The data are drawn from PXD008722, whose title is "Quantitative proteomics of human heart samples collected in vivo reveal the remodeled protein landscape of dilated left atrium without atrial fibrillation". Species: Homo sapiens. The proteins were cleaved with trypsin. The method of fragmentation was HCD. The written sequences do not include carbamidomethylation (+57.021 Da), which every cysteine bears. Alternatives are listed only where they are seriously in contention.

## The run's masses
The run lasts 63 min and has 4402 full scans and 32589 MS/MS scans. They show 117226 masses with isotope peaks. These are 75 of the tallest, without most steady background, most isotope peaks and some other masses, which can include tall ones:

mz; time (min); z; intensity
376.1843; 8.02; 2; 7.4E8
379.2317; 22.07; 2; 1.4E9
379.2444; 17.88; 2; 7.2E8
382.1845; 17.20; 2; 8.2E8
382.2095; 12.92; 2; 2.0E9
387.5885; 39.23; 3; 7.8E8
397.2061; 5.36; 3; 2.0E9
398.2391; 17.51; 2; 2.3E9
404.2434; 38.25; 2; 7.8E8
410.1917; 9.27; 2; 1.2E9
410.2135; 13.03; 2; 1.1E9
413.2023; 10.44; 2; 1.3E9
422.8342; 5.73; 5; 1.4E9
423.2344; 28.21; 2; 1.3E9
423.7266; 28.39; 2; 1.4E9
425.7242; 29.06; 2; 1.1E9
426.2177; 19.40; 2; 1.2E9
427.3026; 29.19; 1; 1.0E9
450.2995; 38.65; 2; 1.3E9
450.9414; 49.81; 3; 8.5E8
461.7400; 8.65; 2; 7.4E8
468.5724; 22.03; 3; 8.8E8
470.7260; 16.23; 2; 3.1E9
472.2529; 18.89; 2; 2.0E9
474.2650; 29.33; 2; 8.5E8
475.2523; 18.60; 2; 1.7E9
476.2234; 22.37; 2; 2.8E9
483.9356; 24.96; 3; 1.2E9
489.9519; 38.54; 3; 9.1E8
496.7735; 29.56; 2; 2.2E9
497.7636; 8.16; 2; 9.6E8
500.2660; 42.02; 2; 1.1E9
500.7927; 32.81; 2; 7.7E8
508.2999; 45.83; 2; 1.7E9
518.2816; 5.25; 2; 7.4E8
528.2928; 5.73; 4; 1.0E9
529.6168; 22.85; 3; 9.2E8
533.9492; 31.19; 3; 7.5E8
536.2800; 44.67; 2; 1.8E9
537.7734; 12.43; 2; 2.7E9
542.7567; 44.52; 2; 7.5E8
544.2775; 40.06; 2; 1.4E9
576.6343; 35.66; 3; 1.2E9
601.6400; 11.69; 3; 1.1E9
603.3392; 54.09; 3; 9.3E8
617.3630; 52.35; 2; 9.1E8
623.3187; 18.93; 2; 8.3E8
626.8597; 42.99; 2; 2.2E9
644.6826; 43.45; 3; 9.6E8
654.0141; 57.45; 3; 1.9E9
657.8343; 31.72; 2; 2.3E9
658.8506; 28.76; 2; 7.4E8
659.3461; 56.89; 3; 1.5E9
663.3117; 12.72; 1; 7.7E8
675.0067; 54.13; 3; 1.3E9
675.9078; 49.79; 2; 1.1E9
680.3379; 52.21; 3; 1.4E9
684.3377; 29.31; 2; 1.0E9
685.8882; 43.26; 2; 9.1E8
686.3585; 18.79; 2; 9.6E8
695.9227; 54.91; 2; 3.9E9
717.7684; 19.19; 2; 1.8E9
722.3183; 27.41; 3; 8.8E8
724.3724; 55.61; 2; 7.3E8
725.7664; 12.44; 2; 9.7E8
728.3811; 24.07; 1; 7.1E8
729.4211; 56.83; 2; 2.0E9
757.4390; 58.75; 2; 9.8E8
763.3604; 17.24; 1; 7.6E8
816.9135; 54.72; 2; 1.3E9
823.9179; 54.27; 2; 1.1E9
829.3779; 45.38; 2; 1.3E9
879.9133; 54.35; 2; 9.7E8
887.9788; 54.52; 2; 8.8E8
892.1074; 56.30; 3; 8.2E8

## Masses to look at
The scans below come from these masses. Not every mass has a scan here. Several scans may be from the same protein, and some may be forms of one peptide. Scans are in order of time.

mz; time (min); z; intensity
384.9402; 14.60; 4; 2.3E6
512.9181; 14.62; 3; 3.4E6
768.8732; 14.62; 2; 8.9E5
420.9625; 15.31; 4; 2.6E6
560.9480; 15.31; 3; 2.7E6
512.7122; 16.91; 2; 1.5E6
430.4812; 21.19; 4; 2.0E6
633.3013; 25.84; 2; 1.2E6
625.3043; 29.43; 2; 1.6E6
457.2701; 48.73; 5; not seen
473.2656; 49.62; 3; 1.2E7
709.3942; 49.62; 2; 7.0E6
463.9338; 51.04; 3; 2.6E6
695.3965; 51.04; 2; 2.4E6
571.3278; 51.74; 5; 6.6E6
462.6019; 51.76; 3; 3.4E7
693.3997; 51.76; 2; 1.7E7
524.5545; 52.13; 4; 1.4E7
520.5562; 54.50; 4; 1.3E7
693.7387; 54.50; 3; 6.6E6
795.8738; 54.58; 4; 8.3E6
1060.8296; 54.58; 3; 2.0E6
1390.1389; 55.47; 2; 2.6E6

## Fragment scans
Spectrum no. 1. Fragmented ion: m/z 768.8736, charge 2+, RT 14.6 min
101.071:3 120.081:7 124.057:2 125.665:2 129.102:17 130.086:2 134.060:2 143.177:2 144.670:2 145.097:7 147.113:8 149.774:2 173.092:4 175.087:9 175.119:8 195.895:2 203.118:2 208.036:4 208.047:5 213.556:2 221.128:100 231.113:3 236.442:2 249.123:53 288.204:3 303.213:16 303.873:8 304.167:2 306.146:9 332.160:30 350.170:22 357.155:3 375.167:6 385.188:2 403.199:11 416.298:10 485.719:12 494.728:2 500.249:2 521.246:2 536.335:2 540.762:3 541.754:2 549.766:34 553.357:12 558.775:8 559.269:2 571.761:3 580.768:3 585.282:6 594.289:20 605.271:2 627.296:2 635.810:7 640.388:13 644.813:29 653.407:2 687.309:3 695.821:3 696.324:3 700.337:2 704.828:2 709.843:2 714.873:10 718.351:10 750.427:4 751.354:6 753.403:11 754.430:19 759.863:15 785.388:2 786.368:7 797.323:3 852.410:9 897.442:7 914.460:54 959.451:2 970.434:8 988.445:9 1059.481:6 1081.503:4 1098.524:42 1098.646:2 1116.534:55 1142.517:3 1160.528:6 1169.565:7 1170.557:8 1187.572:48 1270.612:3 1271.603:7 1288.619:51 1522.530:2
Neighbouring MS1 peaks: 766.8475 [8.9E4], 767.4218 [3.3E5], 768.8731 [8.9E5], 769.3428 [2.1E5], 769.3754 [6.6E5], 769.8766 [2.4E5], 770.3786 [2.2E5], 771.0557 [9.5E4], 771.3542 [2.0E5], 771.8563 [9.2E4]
Peak identities: 147.113 = y1 +K; 303.213 = y2 +R; 416.298 = y3 +L; 553.357 = y4 +H; 640.388 = y5 +S; 754.430 = y6 +N; 914.460 = y7 +C; 1116.534 = y8 +W[+15.9949]; 558.775 = y8 2+; 1187.572 = y9 +A; 594.289 = y9 2+; 1288.619 = y10 +T; 644.813 = y10 2+; 718.351 = y11 2+ +F; 249.123 = b2 +TF; 350.170 = b3 +T; 695.821 = b11 2+; 129.102 = y1-H2O; 130.086 = y1-NH3; 897.442 = y7-NH3; 1098.524 = y8-H2O; 549.766 = y8-H2O 2+; 1169.565 = y9-H2O; 585.282 = y9-H2O 2+; 1270.612 = y10-H2O; 1271.603 = y10-NH3; 635.810 = y10-H2O 2+; 231.113 = b2-H2O; 332.160 = b3-H2O; 403.199 = b4-H2O; 605.271 = b5-H2O; 687.309 = b11-NH3 2+; 221.128 = a2; 759.863 = p-H2O 2+; 145.097 = int(TA-CO); 173.092 = int(TA); 357.155 = int(TAW[+15.9949]-H2O); 375.167 = int(TAW[+15.9949]); 120.081 = imm. F; 696.324 = b11 2+ isotope
First choice: TFTAW[+15.9949]CNSHLRK (90%)

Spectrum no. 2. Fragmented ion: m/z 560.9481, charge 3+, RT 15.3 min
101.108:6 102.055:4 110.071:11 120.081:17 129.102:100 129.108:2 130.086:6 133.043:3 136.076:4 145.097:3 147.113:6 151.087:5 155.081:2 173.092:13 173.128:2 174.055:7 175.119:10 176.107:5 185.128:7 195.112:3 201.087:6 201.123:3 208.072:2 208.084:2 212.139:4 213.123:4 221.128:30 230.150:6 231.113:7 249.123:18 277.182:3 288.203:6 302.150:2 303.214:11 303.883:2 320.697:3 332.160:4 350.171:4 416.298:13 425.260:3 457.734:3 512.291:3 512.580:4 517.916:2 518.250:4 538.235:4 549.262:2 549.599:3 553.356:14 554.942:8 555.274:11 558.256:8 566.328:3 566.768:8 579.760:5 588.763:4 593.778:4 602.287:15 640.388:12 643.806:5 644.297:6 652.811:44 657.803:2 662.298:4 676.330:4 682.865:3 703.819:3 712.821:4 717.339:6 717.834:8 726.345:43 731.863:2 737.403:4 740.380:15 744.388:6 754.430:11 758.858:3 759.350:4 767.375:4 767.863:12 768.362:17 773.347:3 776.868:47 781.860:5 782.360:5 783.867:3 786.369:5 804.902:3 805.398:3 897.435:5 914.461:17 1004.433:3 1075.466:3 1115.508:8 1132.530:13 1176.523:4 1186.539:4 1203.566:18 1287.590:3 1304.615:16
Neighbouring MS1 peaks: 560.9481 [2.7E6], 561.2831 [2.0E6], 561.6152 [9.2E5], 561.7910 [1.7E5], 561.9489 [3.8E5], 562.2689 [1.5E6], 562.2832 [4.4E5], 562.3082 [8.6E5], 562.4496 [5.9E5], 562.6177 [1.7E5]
Compared with scan 1, the neutral mass is about 144.09 Da heavier. Shared peaks include that scan's y1, y2, y3, y4, y5, y6 and y7. Moved by the same mass, divided by the ion's charge: scan 1's b11 2+ to 767.863 (b12 2+ here).
Peak identities: 147.113 = y1 +K; 303.214 = y2 +R; 416.298 = y3 +L; 553.356 = y4 +H; 277.182 = y4 2+; 640.388 = y5 +S; 320.697 = y5 2+; 754.430 = y6 +N; 914.461 = y7 +C; 457.734 = y7 2+; 1132.530 = y8 +W[+31.9898]; 566.768 = y8 2+; 1203.566 = y9 +A; 602.287 = y9 2+; 1304.615 = y10 +T; 652.811 = y10 2+; 726.345 = y11 2+ +F; 776.868 = y12 2+ +T; 518.250 = y12 3+; 230.150 = b2 +KT; 767.375 = b6; 767.863 = b12 2+; 129.102 = y1-H2O; 130.086 = y1-NH3; 737.403 = y6-NH3; 897.435 = y7-NH3; 1115.508 = y8-NH3; 558.256 = y8-NH3 2+; 1186.539 = y9-NH3; 593.778 = y9-NH3 2+; 1287.590 = y10-NH3; 643.806 = y10-H2O 2+; 644.297 = y10-NH3 2+; 717.339 = y11-H2O 2+; 717.834 = y11-NH3 2+; 768.362 = y12-NH3 2+; 212.139 = b2-H2O; 213.123 = b2-NH3; 758.858 = b12-H2O 2+; 759.350 = b12-NH3 2+; 101.108 = a1; 554.942 = p-H2O 3+; 555.274 = p-NH3 3+; 145.097 = int(TA-CO); 155.081 = int(TA-H2O); 173.092 = int(TA); 221.128 = int(TF-CO); 231.113 = int(TF-H2O); 249.123 = int(TF); 332.160 = int(TFT-H2O); 350.171 = int(TFT); 110.071 = imm. H; 120.081 = imm. F; 133.043 = imm. C(cam)
First choice: KTFTAW[+31.9898]CNSHLRK (90%)

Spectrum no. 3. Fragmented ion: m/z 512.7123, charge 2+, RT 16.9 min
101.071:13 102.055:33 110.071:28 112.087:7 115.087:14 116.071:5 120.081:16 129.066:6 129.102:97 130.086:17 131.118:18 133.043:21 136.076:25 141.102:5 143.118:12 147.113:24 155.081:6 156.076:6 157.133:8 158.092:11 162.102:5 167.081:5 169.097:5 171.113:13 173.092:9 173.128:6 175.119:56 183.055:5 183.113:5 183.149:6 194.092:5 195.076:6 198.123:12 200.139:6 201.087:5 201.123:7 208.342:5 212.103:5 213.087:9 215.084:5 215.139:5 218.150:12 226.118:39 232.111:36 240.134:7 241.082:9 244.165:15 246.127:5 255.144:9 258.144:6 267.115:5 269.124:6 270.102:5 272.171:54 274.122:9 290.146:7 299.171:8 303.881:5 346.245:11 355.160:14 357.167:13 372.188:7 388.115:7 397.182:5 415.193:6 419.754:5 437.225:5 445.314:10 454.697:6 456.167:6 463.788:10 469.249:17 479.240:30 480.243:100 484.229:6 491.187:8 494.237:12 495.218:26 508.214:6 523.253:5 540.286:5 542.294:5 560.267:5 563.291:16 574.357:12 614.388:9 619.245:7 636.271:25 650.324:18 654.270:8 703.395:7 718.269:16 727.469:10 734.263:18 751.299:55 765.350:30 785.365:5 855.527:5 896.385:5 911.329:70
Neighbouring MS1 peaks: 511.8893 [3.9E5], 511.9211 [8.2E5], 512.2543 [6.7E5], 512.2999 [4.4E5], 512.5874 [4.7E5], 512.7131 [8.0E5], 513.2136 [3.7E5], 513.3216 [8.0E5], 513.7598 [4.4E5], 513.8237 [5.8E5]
Peak identities: 175.119 = y1 +R; 290.146 = y2 +D; 508.214 = y3 +W[+31.9898]; 636.271 = y4 +Q; 751.299 = y5 +D; 911.329 = y6 +C; 456.167 = y6 2+; 274.122 = b2 +IC; 158.092 = y1-NH3; 491.187 = y3-NH3; 619.245 = y4-NH3; 246.127 = a2; 101.071 = imm. Q; 112.087 = imm. R-NH3; 133.043 = imm. C(cam)
First choice: ICDQW[+31.9898]DR (90%)

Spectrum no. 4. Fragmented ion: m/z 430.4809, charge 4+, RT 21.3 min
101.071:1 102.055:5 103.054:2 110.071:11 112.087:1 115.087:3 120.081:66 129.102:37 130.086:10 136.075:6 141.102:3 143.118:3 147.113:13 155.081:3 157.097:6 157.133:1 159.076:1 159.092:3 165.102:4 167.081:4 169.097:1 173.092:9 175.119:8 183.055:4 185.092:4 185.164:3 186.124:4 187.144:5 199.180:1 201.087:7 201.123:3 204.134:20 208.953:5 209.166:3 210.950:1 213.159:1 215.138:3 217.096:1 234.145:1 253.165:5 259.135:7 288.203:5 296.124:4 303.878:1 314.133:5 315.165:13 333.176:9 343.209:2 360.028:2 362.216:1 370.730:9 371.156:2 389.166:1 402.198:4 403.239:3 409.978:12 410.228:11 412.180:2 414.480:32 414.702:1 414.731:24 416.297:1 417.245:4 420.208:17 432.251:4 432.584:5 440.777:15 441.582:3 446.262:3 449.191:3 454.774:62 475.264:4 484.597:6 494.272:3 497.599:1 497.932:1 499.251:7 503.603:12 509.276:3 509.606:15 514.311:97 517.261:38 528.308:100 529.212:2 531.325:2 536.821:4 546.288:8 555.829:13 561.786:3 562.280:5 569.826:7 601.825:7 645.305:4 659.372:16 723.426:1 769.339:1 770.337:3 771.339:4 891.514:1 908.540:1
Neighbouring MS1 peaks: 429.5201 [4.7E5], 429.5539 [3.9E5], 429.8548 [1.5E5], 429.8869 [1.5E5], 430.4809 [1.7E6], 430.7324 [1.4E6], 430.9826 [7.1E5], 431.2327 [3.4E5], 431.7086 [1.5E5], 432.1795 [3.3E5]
Peak identities: 147.113 = y1 +K; 204.134 = y2 +G; 333.176 = y3 +E; 420.208 = y4 +S; 517.261 = y5 +P; 259.135 = y5 2+; 370.730 = b6 2+; 908.540 = b8 +PA; 454.774 = b8 2+; 528.308 = b9 2+ +F; 601.825 = b10 2+ +M[+15.9949]; 129.102 = y1-H2O; 130.086 = y1-NH3; 186.124 = y2-H2O; 315.165 = y3-H2O; 402.198 = y4-H2O; 499.251 = y5-H2O; 253.165 = b2-NH3; 723.426 = b6-NH3; 362.216 = b6-NH3 2+; 891.514 = b8-NH3; 446.262 = b8-NH3 2+; 414.480 = p-CH4SO 4+; 141.102 = int(PA-CO); 157.097 = int(PS-CO); 167.081 = int(PS-H2O); 169.097 = int(PA); 185.092 = int(PS); 201.123 = int(IS); 296.124 = int(PSE-H2O); 314.133 = int(PSE); 371.156 = int(PSEG); 102.055 = imm. E; 112.087 = imm. R-NH3; 120.081 = imm. F; 414.731 = p-CH4SO 4+ isotope
First choice: LRISNRPAFM[+15.9949]PSEGK (50%); alternatively LRLSNRPAFM[+15.9949]PSEGK (50%)
The sequence fits with Ile and with Leu.

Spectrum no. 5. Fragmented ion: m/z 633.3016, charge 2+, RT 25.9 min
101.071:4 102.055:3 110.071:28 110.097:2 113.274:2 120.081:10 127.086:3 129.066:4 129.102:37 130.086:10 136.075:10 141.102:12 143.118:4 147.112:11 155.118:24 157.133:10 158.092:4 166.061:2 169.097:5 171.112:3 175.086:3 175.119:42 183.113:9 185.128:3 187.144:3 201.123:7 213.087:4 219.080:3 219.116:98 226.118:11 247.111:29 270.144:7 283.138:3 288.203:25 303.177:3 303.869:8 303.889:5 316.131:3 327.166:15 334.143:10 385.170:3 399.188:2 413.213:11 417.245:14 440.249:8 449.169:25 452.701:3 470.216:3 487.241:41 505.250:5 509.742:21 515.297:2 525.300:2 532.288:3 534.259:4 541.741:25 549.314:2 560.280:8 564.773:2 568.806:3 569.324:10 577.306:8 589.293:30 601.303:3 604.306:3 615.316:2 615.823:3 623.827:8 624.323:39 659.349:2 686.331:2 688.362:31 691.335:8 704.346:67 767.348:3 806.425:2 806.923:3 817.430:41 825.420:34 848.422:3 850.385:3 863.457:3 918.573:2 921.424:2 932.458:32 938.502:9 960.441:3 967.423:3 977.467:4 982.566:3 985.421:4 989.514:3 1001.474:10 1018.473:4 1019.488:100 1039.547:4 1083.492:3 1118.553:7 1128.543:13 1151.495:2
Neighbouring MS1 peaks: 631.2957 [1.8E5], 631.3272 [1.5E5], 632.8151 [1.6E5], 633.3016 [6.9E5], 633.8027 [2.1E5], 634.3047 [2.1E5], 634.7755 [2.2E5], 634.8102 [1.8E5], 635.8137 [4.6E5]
Peak identities: 175.119 = y1 +R; 303.177 = y2 +Q; 505.250 = y3 +W[+15.9949]; 704.346 = y6 +AGA; 817.430 = y7 +I; 932.458 = y8 +D; 1019.488 = y9 +S; 1118.553 = y10 +V; 247.111 = b2 +M[+15.9949]V; 334.143 = b3 +S; 449.169 = b4 +D; 158.092 = y1-NH3; 487.241 = y3-H2O; 1001.474 = y9-H2O; 183.113 = b2-CH4SO; 270.144 = b3-CH4SO; 316.131 = b3-H2O; 385.170 = b4-CH4SO; 219.116 = a2; 601.303 = p-CH4SO 2+; 129.066 = int(AG); 157.133 = int(IA-CO); 185.128 = int(IA); 101.071 = imm. Q
First choice: M[+15.9949]VSDIAGAW[+15.9949]QR (90%)

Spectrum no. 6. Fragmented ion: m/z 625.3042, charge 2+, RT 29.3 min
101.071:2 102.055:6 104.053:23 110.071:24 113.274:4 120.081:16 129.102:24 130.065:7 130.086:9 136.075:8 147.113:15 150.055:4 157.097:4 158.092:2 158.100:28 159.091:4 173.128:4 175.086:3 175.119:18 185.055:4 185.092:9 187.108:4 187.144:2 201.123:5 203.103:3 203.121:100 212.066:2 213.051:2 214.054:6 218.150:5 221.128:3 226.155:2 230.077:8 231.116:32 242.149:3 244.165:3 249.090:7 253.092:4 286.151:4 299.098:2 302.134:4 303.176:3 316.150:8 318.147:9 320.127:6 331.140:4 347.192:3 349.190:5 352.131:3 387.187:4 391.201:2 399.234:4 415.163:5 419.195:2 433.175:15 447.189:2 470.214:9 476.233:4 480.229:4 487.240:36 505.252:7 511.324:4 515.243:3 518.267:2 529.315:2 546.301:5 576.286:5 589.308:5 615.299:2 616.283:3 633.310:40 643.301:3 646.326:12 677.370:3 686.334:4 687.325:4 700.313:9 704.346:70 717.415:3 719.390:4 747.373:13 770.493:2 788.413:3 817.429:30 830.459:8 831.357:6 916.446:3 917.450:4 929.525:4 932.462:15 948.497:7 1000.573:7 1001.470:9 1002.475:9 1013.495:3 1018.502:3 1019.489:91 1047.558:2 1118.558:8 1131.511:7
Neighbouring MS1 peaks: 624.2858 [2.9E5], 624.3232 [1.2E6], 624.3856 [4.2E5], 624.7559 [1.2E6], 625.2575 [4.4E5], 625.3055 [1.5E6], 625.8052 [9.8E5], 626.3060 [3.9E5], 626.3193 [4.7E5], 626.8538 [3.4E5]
Compared with scan 5, the neutral mass is about 15.99 Da lighter. The peaks in common include that scan's y1, y2, y3, y6, y7, y8, y9 and y10. Shifted by that mass: that scan's b2 to 231.116, b3 to 318.147, b4 to 433.175.
Peak identities: 175.119 = y1 +R; 303.176 = y2 +Q; 505.252 = y3 +W[+15.9949]; 576.286 = y4 +A; 633.310 = y5 +G; 704.346 = y6 +A; 817.429 = y7 +I; 932.462 = y8 +D; 1019.489 = y9 +S; 1118.558 = y10 +V; 231.116 = b2 +MV; 318.147 = b3 +S; 433.175 = b4 +D; 158.092 = y1-NH3; 286.151 = y2-NH3; 487.240 = y3-H2O; 616.283 = y5-NH3; 687.325 = y6-NH3; 1001.470 = y9-H2O; 415.163 = b4-H2O; 203.121 = a2; 187.108 = int(VS); 242.149 = int(IAG); 302.134 = int(VSD); 316.150 = int(SDI); 331.140 = int(W[+15.9949]Q); 387.187 = int(SDIA); 101.071 = imm. Q; 104.053 = imm. M; 159.091 = imm. W; 1002.475 = y9-H2O isotope
First choice: MVSDIAGAW[+15.9949]QR (90%)

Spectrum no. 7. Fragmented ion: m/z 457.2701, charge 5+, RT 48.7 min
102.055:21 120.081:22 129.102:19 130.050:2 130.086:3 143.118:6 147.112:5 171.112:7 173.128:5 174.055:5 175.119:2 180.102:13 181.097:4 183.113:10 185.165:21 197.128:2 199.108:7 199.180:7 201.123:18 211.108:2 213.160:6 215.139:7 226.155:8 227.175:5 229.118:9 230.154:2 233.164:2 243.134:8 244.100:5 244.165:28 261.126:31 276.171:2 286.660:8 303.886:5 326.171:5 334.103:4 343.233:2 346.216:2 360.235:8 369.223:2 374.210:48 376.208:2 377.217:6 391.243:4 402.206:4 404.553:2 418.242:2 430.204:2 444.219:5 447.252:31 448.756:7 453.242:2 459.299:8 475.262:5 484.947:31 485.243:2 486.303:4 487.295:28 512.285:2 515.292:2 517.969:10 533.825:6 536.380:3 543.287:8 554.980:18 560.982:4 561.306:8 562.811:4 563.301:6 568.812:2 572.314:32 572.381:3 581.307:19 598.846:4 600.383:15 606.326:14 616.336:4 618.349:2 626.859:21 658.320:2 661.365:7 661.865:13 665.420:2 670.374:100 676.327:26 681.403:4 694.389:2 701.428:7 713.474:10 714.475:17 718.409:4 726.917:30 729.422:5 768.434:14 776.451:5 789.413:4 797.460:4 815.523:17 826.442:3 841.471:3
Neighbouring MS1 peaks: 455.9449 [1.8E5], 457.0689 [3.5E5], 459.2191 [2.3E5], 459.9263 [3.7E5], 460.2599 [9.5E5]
Peak identities: 147.112 = y1 +K; 360.235 = y3 +RG; 475.262 = y4 +D; 572.314 = y5 +P; 286.660 = y5 2+; 797.460 = y7 +PK; 533.825 = y9 2+ +RL; 626.859 = y11 2+ +GE; 418.242 = y11 3+; 670.374 = y12 2+ +S; 447.252 = y12 3+; 726.917 = y13 2+ +I; 484.947 = y13 3+; 776.451 = y14 2+ +V; 517.969 = y14 3+; 560.982 = y15 3+ +E; 261.126 = b2 +LM[+15.9949]; 374.210 = b3 +L; 487.295 = b4 +L; 600.383 = b5 +L; 729.422 = b6 +E; 129.102 = y1-H2O; 130.086 = y1-NH3; 618.349 = y11-NH3 2+; 661.365 = y12-H2O 2+; 661.865 = y12-NH3 2+; 718.409 = y13-NH3 2+; 197.128 = b2-CH4SO; 536.380 = b5-CH4SO; 665.420 = b6-CH4SO; 346.216 = a3; 459.299 = a4; 572.381 = a5; 701.428 = a6; 173.128 = int(IS-CO); 183.113 = int(IS-H2O); 185.165 = int(VI-CO); 199.180 = int(LL-CO); 201.123 = int(IS); 211.108 = int(EV-H2O); 213.160 = int(VI); 215.139 = int(LE-CO); 226.155 = int(PK); 227.175 = int(LL); 229.118 = int(EV); 243.134 = int(LE); 430.204 = int(SGER); 102.055 = imm. E
First choice: LM[+15.9949]LLLEVISGERLPKPDRGK selected as M+2 (99%)

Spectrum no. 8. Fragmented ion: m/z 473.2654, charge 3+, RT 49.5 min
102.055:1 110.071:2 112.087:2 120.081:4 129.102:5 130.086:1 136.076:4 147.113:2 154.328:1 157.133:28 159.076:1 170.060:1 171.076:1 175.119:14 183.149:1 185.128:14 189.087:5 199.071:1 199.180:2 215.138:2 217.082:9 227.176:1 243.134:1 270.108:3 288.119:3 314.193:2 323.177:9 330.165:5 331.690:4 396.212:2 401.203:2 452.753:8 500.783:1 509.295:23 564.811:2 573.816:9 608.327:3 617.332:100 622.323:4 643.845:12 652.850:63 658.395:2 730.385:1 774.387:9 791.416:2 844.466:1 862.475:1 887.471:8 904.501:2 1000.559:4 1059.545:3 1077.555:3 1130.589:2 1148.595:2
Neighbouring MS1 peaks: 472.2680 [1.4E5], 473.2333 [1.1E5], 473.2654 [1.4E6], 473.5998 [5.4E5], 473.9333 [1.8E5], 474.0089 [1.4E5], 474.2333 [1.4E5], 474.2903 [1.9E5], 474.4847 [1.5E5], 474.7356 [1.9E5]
Peak identities: 175.119 = y1 +R; 331.690 = y4 2+ +W[+31.9898]IR; 791.416 = y5 +E; 396.212 = y5 2+; 904.501 = y6 +L; 452.753 = y6 2+; 509.295 = y7 2+ +L; 573.816 = y8 2+ +E; 617.332 = y9 2+ +S; 652.850 = y10 2+ +A; 185.128 = b2 +LA; 401.203 = b4 +SE; 314.193 = y2-NH3; 323.177 = y4-NH3 2+; 774.387 = y5-NH3; 887.471 = y6-NH3; 1000.559 = y7-NH3; 500.783 = y7-NH3 2+; 564.811 = y8-H2O 2+; 608.327 = y9-H2O 2+; 643.845 = y10-H2O 2+; 157.133 = a2; 159.076 = int(AS); 189.087 = int(SE-CO); 199.071 = int(SE-H2O); 199.180 = int(LL-CO); 215.138 = int(EL-CO); 217.082 = int(SE); 227.176 = int(LL); 243.134 = int(EL); 270.108 = int(ASE-H2O); 288.119 = int(ASE); 330.165 = int(SEL); 102.055 = imm. E; 112.087 = imm. R-NH3
First choice: LASELLEW[+31.9898]IRR (85%); alternatively other (15%)

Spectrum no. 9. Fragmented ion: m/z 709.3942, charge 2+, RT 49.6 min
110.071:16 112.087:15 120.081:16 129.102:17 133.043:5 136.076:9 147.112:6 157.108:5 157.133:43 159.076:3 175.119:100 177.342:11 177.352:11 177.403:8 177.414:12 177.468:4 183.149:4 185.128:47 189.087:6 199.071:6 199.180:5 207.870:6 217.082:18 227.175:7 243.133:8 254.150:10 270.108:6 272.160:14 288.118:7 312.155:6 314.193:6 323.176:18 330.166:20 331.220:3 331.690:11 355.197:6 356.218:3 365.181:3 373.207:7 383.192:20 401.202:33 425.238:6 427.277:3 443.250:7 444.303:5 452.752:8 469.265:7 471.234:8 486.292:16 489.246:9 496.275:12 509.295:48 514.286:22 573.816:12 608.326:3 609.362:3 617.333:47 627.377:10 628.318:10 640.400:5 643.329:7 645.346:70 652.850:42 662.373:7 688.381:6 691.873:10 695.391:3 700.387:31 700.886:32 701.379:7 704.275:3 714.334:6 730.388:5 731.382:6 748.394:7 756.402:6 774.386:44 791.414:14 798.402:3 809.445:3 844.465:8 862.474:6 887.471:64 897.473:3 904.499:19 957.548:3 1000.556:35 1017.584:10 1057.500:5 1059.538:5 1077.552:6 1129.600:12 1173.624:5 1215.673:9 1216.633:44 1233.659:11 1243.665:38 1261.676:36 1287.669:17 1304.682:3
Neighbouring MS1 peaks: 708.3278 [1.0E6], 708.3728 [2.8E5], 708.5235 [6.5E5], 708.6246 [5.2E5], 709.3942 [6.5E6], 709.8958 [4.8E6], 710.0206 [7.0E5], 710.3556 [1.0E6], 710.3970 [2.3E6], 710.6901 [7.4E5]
The same neutral mass as scan 8, at another charge and at about the same time. The peaks in common include scan 8's y1, y5, y6, y6 2+, y7 2+, y8 2+, y9 2+ and y10 2+.
Peak identities: 175.119 = y1 +R; 331.220 = y2 +R; 444.303 = y3 +I; 662.373 = y4 +W[+31.9898]; 791.414 = y5 +E; 904.499 = y6 +L; 452.752 = y6 2+; 1017.584 = y7 +L; 509.295 = y7 2+; 573.816 = y8 2+ +E; 1233.659 = y9 +S; 617.333 = y9 2+; 1304.682 = y10 +A; 652.850 = y10 2+; 185.128 = b2 +LA; 272.160 = b3 +S; 401.202 = b4 +E; 514.286 = b5 +L; 1243.665 = b10; 157.108 = y1-H2O; 314.193 = y2-NH3; 427.277 = y3-NH3; 645.346 = y4-NH3; 774.386 = y5-NH3; 887.471 = y6-NH3; 1000.556 = y7-NH3; 1129.600 = y8-NH3; 1216.633 = y9-NH3; 608.326 = y9-H2O 2+; 1287.669 = y10-NH3; 254.150 = b3-H2O; 383.192 = b4-H2O; 496.275 = b5-H2O; 609.362 = b6-H2O; 157.133 = a2; 373.207 = a4; 486.292 = a5; 1215.673 = a10; 700.387 = p-H2O 2+; 700.886 = p-NH3 2+; 159.076 = int(AS); 189.087 = int(SE-CO); 199.071 = int(SE-H2O); 199.180 = int(LL-CO); 217.082 = int(SE); 227.175 = int(LL); 243.133 = int(EL); 270.108 = int(ASE-H2O); 288.118 = int(ASE); 312.155 = int(SEL-H2O); 330.166 = int(SEL); 356.218 = int(ELL); 443.250 = int(SELL); 112.087 = imm. R-NH3
First choice: LASELLEW[+31.9898]IRR (90%)

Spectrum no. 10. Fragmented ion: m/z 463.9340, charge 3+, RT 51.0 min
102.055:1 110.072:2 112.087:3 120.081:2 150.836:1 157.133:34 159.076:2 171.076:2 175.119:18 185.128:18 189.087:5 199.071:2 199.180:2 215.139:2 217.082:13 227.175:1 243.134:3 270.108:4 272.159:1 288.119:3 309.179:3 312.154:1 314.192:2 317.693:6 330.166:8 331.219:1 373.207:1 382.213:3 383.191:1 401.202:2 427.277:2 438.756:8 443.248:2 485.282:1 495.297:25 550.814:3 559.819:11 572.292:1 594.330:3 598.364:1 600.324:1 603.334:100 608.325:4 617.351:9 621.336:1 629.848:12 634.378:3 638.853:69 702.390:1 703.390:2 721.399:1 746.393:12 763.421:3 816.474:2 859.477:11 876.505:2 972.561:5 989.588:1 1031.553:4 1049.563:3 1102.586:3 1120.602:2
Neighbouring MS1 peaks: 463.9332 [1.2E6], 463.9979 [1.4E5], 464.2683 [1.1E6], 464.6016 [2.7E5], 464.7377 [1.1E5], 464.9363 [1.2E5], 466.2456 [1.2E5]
Against scan 9, the neutral mass is about 27.99 Da lighter. The peaks in common include that scan's b2, b3, b4, y1 and y2. Shifted by that mass, divided by the ion's charge: scan 9's y4 to 634.378, y5 to 763.421, y6 to 876.505, y6 2+ to 438.756, y7 to 989.588.
Peak identities: 175.119 = y1 +R; 331.219 = y2 +R; 634.378 = y4 +W[+3.9949]I; 317.693 = y4 2+; 763.421 = y5 +E; 382.213 = y5 2+; 876.505 = y6 +L; 438.756 = y6 2+; 989.588 = y7 +L; 495.297 = y7 2+; 559.819 = y8 2+ +E; 603.334 = y9 2+ +S; 638.853 = y10 2+ +A; 185.128 = b2 +LA; 272.159 = b3 +S; 401.202 = b4 +E; 314.192 = y2-NH3; 427.277 = y3-NH3; 617.351 = y4-NH3; 309.179 = y4-NH3 2+; 746.393 = y5-NH3; 373.207 = y5-H2O 2+; 859.477 = y6-NH3; 972.561 = y7-NH3; 550.814 = y8-H2O 2+; 594.330 = y9-H2O 2+; 629.848 = y10-H2O 2+; 383.191 = b4-H2O; 157.133 = a2; 159.076 = int(AS); 189.087 = int(SE-CO); 199.071 = int(SE-H2O); 199.180 = int(LL-CO); 215.139 = int(EL-CO); 217.082 = int(SE); 227.175 = int(LL); 243.134 = int(EL); 270.108 = int(ASE-H2O); 288.119 = int(ASE); 312.154 = int(SEL-H2O); 330.166 = int(SEL); 443.248 = int(SELL); 102.055 = imm. E; 112.087 = imm. R-NH3
First choice: LASELLEW[+3.9949]IRR (90%)

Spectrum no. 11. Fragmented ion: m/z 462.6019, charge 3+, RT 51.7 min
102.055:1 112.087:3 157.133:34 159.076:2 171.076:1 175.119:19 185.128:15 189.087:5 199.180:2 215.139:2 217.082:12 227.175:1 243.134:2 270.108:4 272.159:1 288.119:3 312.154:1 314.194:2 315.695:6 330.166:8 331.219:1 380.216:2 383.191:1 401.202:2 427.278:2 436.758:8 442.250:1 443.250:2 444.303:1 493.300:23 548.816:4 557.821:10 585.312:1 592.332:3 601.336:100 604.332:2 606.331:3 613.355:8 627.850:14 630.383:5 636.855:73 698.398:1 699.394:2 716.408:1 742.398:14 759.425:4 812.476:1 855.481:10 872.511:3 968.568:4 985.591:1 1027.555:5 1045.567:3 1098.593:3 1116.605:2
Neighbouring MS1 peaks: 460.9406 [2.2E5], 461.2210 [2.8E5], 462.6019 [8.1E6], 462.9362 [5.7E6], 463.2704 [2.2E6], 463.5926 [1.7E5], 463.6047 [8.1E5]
Compared with scan 10, the neutral mass is about 4.00 Da lighter. The peaks in common include scan 10's b2, b3, b4, y1 and y2. Shifted by that mass, divided by the ion's charge: that scan's y4 to 630.383, y4 2+ to 315.695, y5 to 759.425, y5 2+ to 380.216, y6 to 872.511.
Peak identities: 175.119 = y1 +R; 331.219 = y2 +R; 444.303 = y3 +I; 630.383 = y4 +W; 315.695 = y4 2+; 759.425 = y5 +E; 380.216 = y5 2+; 872.511 = y6 +L; 436.758 = y6 2+; 985.591 = y7 +L; 493.300 = y7 2+; 557.821 = y8 2+ +E; 601.336 = y9 2+ +S; 636.855 = y10 2+ +A; 185.128 = b2 +LA; 272.159 = b3 +S; 401.202 = b4 +E; 314.194 = y2-NH3; 427.278 = y3-NH3; 613.355 = y4-NH3; 742.398 = y5-NH3; 855.481 = y6-NH3; 968.568 = y7-NH3; 548.816 = y8-H2O 2+; 592.332 = y9-H2O 2+; 627.850 = y10-H2O 2+; 383.191 = b4-H2O; 157.133 = a2; 159.076 = int(AS); 189.087 = int(SE-CO); 199.180 = int(LL-CO); 215.139 = int(EL-CO); 217.082 = int(SE); 227.175 = int(LL); 243.134 = int(EL); 270.108 = int(ASE-H2O); 288.119 = int(ASE); 312.154 = int(SEL-H2O); 330.166 = int(SEL); 443.250 = int(SELL); 585.312 = int(EWIR); 102.055 = imm. E; 112.087 = imm. R-NH3
First choice: LASELLEWIRR (99%)

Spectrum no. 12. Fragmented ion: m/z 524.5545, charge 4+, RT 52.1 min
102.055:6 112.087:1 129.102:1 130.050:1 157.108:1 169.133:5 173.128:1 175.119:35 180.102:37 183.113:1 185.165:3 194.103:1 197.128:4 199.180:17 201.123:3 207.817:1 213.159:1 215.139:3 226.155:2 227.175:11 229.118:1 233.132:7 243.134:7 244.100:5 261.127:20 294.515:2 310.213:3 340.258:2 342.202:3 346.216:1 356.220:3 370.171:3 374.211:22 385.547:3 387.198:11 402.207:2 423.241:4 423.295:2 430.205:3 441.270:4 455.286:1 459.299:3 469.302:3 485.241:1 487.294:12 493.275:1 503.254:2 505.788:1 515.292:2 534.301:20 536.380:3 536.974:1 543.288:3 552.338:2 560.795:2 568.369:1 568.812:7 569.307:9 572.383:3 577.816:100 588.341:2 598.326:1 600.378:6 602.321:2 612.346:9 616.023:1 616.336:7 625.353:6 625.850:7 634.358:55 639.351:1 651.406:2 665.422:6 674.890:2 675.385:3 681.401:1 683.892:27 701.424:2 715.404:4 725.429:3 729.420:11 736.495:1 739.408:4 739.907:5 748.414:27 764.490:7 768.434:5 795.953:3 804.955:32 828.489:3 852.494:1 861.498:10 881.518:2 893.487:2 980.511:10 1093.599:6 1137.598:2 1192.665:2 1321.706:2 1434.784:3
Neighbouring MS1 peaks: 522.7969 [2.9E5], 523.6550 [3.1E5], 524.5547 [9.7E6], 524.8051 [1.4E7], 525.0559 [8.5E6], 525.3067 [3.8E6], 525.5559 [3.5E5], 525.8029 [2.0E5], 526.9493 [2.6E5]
Peak identities: 175.119 = y1 +R; 387.198 = y3 +PD; 194.103 = y3 2+; 515.292 = y4 +K; 612.346 = y5 +P; 725.429 = y6 +L; 441.270 = y7 2+ +R; 294.515 = y7 3+; 505.788 = y8 2+ +E; 534.301 = y9 2+ +G; 577.816 = y10 2+ +S; 385.547 = y10 3+; 634.358 = y11 2+ +I; 423.241 = y11 3+; 683.892 = y12 2+ +V; 748.414 = y13 2+ +E; 804.955 = y14 2+ +L; 536.974 = y14 3+; 861.498 = y15 2+ +L; 261.127 = b2 +LM[+15.9949]; 374.211 = b3 +L; 487.294 = b4 +L; 600.378 = b5 +L; 729.420 = b6 +E; 828.489 = b7 +V; 157.108 = y1-H2O; 370.171 = y3-NH3; 1137.598 = y10-NH3; 568.812 = y10-H2O 2+; 569.307 = y10-NH3 2+; 625.353 = y11-H2O 2+; 625.850 = y11-NH3 2+; 674.890 = y12-H2O 2+; 675.385 = y12-NH3 2+; 739.408 = y13-H2O 2+; 739.907 = y13-NH3 2+; 795.953 = y14-H2O 2+; 852.494 = y15-H2O 2+; 197.128 = b2-CH4SO; 310.213 = b3-CH4SO; 423.295 = b4-CH4SO; 536.380 = b5-CH4SO; 665.422 = b6-CH4SO; 764.490 = b7-CH4SO; 233.132 = a2; 346.216 = a3; 459.299 = a4; 572.383 = a5; 701.424 = a6; 173.128 = int(IS-CO); 183.113 = int(IS-H2O); 185.165 = int(VI-CO); 199.180 = int(LL-CO); 201.123 = int(IS); 213.159 = int(VI); 215.139 = int(LE-CO); 226.155 = int(PK); 227.175 = int(LL); 229.118 = int(EV); 243.134 = int(LE); 340.258 = int(LLL); 342.202 = int(LEV); 356.220 = int(LLE); 430.205 = int(SGER); 455.286 = int(LLEV); 469.302 = int(LLLE); 102.055 = imm. E; 112.087 = imm. R-NH3
First choice: LM[+15.9949]LLLEVISGERLPKPDR (99%)

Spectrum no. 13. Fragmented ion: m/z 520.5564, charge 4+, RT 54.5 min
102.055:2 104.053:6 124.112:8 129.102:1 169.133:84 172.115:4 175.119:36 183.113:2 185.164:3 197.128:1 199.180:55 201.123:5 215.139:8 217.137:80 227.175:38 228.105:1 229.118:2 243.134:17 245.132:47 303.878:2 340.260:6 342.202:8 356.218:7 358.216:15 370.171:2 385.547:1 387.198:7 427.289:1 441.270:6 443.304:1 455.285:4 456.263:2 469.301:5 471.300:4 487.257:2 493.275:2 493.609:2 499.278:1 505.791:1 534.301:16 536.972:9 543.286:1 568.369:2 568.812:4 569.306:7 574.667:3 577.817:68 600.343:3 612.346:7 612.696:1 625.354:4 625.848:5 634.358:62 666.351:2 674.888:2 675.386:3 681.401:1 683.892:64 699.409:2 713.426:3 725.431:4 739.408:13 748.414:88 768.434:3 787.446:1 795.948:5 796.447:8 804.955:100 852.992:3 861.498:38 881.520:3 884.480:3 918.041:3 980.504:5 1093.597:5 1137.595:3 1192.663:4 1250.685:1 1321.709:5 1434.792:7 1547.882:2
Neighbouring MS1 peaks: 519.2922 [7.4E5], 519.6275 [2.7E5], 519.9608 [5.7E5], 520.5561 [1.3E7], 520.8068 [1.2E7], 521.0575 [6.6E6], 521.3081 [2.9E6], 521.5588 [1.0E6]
Relative to scan 12, this peptide measures about 15.99 Da lighter. The peaks in common include scan 12's y10 2+, y10 3+, y11 2+, y12 2+, y13 2+, y14 2+, y14 3+ and y15 2+. Shifted by that mass: scan 12's b2 to 245.132, b3 to 358.216, b4 to 471.300, b6 to 713.426.
Peak identities: 175.119 = y1 +R; 387.198 = y3 +PD; 612.346 = y5 +PK; 725.431 = y6 +L; 441.270 = y7 2+ +R; 505.791 = y8 2+ +E; 534.301 = y9 2+ +G; 577.817 = y10 2+ +S; 385.547 = y10 3+; 634.358 = y11 2+ +I; 683.892 = y12 2+ +V; 456.263 = y12 3+; 748.414 = y13 2+ +E; 499.278 = y13 3+; 804.955 = y14 2+ +L; 536.972 = y14 3+; 861.498 = y15 2+ +L; 574.667 = y15 3+; 918.041 = y16 2+ +L; 245.132 = b2 +LM; 358.216 = b3 +L; 471.300 = b4 +L; 713.426 = b6 +LE; 370.171 = y3-NH3; 1137.595 = y10-NH3; 568.812 = y10-H2O 2+; 569.306 = y10-NH3 2+; 1250.685 = y11-NH3; 625.354 = y11-H2O 2+; 625.848 = y11-NH3 2+; 674.888 = y12-H2O 2+; 675.386 = y12-NH3 2+; 739.408 = y13-H2O 2+; 795.948 = y14-H2O 2+; 796.447 = y14-NH3 2+; 852.992 = y15-NH3 2+; 1547.882 = b14-NH3; 217.137 = a2; 443.304 = a4; 183.113 = int(IS-H2O); 199.180 = int(LL-CO); 201.123 = int(IS); 215.139 = int(LE-CO); 227.175 = int(LL); 229.118 = int(EV); 243.134 = int(LE); 340.260 = int(LLL); 342.202 = int(LEV); 356.218 = int(LLE); 455.285 = int(LLEV); 469.301 = int(LLLE); 102.055 = imm. E; 104.053 = imm. M
First choice: LMLLLEVISGERLPKPDR (99%)

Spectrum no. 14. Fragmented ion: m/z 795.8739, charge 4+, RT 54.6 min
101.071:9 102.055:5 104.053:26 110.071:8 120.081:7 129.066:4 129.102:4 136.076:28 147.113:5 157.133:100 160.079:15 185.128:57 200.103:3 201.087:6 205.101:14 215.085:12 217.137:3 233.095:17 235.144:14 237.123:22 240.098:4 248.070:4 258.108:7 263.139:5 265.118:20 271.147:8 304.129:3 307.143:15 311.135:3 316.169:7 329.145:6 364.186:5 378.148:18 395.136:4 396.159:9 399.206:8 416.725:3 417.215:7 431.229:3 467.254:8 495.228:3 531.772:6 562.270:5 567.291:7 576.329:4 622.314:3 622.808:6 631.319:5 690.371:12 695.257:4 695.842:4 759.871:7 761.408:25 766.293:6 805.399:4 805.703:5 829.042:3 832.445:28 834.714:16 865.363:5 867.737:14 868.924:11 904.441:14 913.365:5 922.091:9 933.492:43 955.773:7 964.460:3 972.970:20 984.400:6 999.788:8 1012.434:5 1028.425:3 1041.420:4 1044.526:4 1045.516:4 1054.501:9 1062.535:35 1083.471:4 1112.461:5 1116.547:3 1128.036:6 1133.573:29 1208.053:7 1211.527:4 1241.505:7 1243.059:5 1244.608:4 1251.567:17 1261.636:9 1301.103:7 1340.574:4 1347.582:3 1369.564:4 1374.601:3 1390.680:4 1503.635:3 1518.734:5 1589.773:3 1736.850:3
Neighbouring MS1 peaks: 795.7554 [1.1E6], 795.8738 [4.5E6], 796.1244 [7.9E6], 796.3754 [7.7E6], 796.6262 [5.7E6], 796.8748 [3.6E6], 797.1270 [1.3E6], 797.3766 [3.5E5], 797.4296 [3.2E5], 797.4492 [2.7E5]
Peak identities: 147.113 = y1 +K; 307.143 = y2 +C; 576.329 = y4 +RI; 690.371 = y5 +N; 761.408 = y6 +A; 832.445 = y7 +A; 416.725 = y7 2+; 933.492 = y8 +T; 467.254 = y8 2+; 1062.535 = y9 +E; 531.772 = y9 2+; 1133.573 = y10 +A; 567.291 = y10 2+; 1261.636 = y11 +Q; 631.319 = y11 2+; 1390.680 = y12 +E; 695.842 = y12 2+; 1518.734 = y14 +GA; 759.871 = y14 2+; 1589.773 = y15 +A; 1736.850 = y16 +F; 868.924 = y16 2+; 904.441 = y17 2+ +A; 972.970 = y18 2+ +H; 1054.501 = y19 2+ +Y; 1128.036 = y20 2+ +F; 1208.053 = y21 2+ +C; 805.703 = y21 3+; 1251.567 = y22 2+ +S; 834.714 = y22 3+; 1301.103 = y23 2+ +V; 867.737 = y23 3+; 922.091 = y24 3+ +Y; 955.773 = y25 3+ +T; 185.128 = b2 +AI; 316.169 = b3 +M; 417.215 = b4 +T; 129.102 = y1-H2O; 1044.526 = y9-H2O; 1045.516 = y9-NH3; 1116.547 = y10-NH3; 1244.608 = y11-NH3; 622.314 = y11-H2O 2+; 622.808 = y11-NH3 2+; 964.460 = y18-NH3 2+; 1243.059 = y22-NH3 2+; 399.206 = b4-H2O; 562.270 = b5-H2O; 157.133 = a2; 129.066 = int(AG); 200.103 = int(QA); 201.087 = int(AE); 205.101 = int(MT-CO); 215.085 = int(MT-H2O); 233.095 = int(MT); 235.144 = int(YV-CO); 237.123 = int(TY-CO); 240.098 = int(EQ-H2O); 248.070 = int(SC); 258.108 = int(EQ); 263.139 = int(YV); 265.118 = int(TY); 311.135 = int(AEQ-H2O); 329.145 = int(AEQ); 364.186 = int(TYV); 378.148 = int(MTY-H2O); 395.136 = int(SCF); 396.159 = int(MTY); 495.228 = int(MTYV); 101.071 = imm. Q; 102.055 = imm. E; 104.053 = imm. M; 110.071 = imm. H; 120.081 = imm. F; 136.076 = imm. Y
First choice: AIMTYVSCFYHAFAGAEQAETAANRICK (99%)

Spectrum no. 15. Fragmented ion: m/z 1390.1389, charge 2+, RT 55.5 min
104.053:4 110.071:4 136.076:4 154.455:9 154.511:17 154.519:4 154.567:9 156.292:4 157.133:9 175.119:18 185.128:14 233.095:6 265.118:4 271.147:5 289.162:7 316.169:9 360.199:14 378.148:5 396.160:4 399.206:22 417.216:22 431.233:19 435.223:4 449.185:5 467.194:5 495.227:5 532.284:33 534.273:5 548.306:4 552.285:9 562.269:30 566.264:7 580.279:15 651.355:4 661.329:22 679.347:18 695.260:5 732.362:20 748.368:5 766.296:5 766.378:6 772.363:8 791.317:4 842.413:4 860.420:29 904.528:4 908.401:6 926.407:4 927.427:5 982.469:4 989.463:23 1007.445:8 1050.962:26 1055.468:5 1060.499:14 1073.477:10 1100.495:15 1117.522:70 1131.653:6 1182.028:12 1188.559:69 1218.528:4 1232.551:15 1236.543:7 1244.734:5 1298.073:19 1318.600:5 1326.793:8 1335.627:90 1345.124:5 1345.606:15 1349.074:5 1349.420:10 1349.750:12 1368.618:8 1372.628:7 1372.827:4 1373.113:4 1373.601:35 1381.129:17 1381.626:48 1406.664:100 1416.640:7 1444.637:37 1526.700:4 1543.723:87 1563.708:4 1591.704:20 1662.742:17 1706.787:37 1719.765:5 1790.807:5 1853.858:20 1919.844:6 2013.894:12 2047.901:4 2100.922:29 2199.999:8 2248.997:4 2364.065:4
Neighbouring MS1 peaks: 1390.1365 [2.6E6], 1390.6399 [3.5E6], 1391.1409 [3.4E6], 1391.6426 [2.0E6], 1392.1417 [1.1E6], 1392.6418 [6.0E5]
Relative to scan 14, this peptide measures about 401.20 Da lighter. The peaks in common include that scan's b2, b3 and b4. Moved by the same mass: that scan's y5 to 289.162 (y2 here), y6 to 360.199 (y3 here), y7 to 431.233 (y4 here), y8 to 532.284 (y5 here), y9 to 661.329 (y6 here).
Peak identities: 175.119 = y1 +R; 289.162 = y2 +N; 360.199 = y3 +A; 431.233 = y4 +A; 532.284 = y5 +T; 661.329 = y6 +E; 732.362 = y7 +A; 860.420 = y8 +Q; 989.463 = y9 +E; 1060.499 = y10 +A; 1117.522 = y11 +G; 1188.559 = y12 +A; 1335.627 = y13 +F; 1406.664 = y14 +A; 1543.723 = y15 +H; 772.363 = y15 2+; 1706.787 = y16 +Y; 1853.858 = y17 +F; 927.427 = y17 2+; 2013.894 = y18 +C; 1007.445 = y18 2+; 2100.922 = y19 +S; 1050.962 = y19 2+; 2199.999 = y20 +V; 1100.495 = y20 2+; 1182.028 = y21 2+ +Y; 1232.551 = y22 2+ +T; 1298.073 = y23 2+ +M; 185.128 = b2 +AI; 316.169 = b3 +M; 417.216 = b4 +T; 580.279 = b5 +Y; 679.347 = b6 +V; 766.378 = b7 +S; 926.407 = b8 +C; 1073.477 = b9 +F; 1236.543 = b10 +Y; 1373.601 = b11 +H; 1444.637 = b12 +A; 1591.704 = b13 +F; 1662.742 = b14 +A; 1719.765 = b15 +G; 1790.807 = b16 +A; 1919.844 = b17 +E; 2047.901 = b18 +Q; 842.413 = y8-H2O; 1318.600 = y13-NH3; 1526.700 = y15-NH3; 1345.606 = y24-H2O 2+; 399.206 = b4-H2O; 562.269 = b5-H2O; 748.368 = b7-H2O; 908.401 = b8-H2O; 1055.468 = b9-H2O; 1218.528 = b10-H2O; 157.133 = a2; 552.285 = a5; 651.355 = a6; 1416.640 = a12; 1563.708 = a13; 1381.129 = p-H2O 2+; 1381.626 = p-NH3 2+; 233.095 = int(MT); 265.118 = int(TY); 378.148 = int(MTY-H2O); 396.160 = int(MTY); 495.227 = int(MTYV); 104.053 = imm. M; 110.071 = imm. H; 136.076 = imm. Y
First choice: AIMTYVSCFYHAFAGAEQAETAANR (99%)

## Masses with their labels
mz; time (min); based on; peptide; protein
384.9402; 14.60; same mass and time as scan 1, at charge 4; TFTAW[+15.9949]CNSHLRK; ACTN2 (or a close relative)
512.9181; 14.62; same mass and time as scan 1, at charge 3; TFTAW[+15.9949]CNSHLRK; ACTN2 (or a close relative)
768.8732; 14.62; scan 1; TFTAW[+15.9949]CNSHLRK; ACTN2 (or a close relative)
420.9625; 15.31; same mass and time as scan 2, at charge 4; KTFTAW[+31.9898]CNSHLRK; ACTN2 (or a close relative)
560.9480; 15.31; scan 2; KTFTAW[+31.9898]CNSHLRK; ACTN2 (or a close relative)
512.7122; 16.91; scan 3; ICDQW[+31.9898]DR; ACTN2
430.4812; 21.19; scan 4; LRISNRPAFM[+15.9949]PSEGK (I or L uncertain); ACTN2 (or a close relative)
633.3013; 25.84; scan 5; M[+15.9949]VSDIAGAW[+15.9949]QR; ACTN2
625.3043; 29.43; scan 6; MVSDIAGAW[+15.9949]QR; ACTN2
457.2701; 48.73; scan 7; LM[+15.9949]LLLEVISGERLPKPDRGK selected as M+2; ACTN2
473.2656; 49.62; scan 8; LASELLEW[+31.9898]IRR; ACTN2 (or a close relative)
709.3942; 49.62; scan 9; LASELLEW[+31.9898]IRR; ACTN2 (or a close relative)
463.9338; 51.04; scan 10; LASELLEW[+3.9949]IRR; ACTN2 (or a close relative)
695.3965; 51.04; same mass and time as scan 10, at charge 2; LASELLEW[+3.9949]IRR; ACTN2 (or a close relative)
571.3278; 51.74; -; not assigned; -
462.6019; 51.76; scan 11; LASELLEWIRR; ACTN2 (or a close relative)
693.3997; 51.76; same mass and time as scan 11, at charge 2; LASELLEWIRR; ACTN2 (or a close relative)
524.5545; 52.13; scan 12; LM[+15.9949]LLLEVISGERLPKPDR; ACTN2
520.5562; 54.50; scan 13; LMLLLEVISGERLPKPDR; ACTN2
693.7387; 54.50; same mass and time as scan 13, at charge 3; LMLLLEVISGERLPKPDR; ACTN2
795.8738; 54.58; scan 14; AIMTYVSCFYHAFAGAEQAETAANRICK; ACTN2 (or a close relative)
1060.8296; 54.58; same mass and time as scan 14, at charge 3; AIMTYVSCFYHAFAGAEQAETAANRICK; ACTN2 (or a close relative)
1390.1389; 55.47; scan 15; AIMTYVSCFYHAFAGAEQAETAANR; ACTN2 (or a close relative)

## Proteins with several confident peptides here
- Scans 1, 2, 3, 4, 5, 6, 7, 8, 9, 10, 11, 12, 13, 14 and 15: 10 peptides of Alpha-actinin-2 (ACTN2, P35609). These scans cover residues 42-54, 72-91, 244-271, 289-299, 352-377 and 486-492 of its 894 residues. 6 of the peptides could also come from a close relative.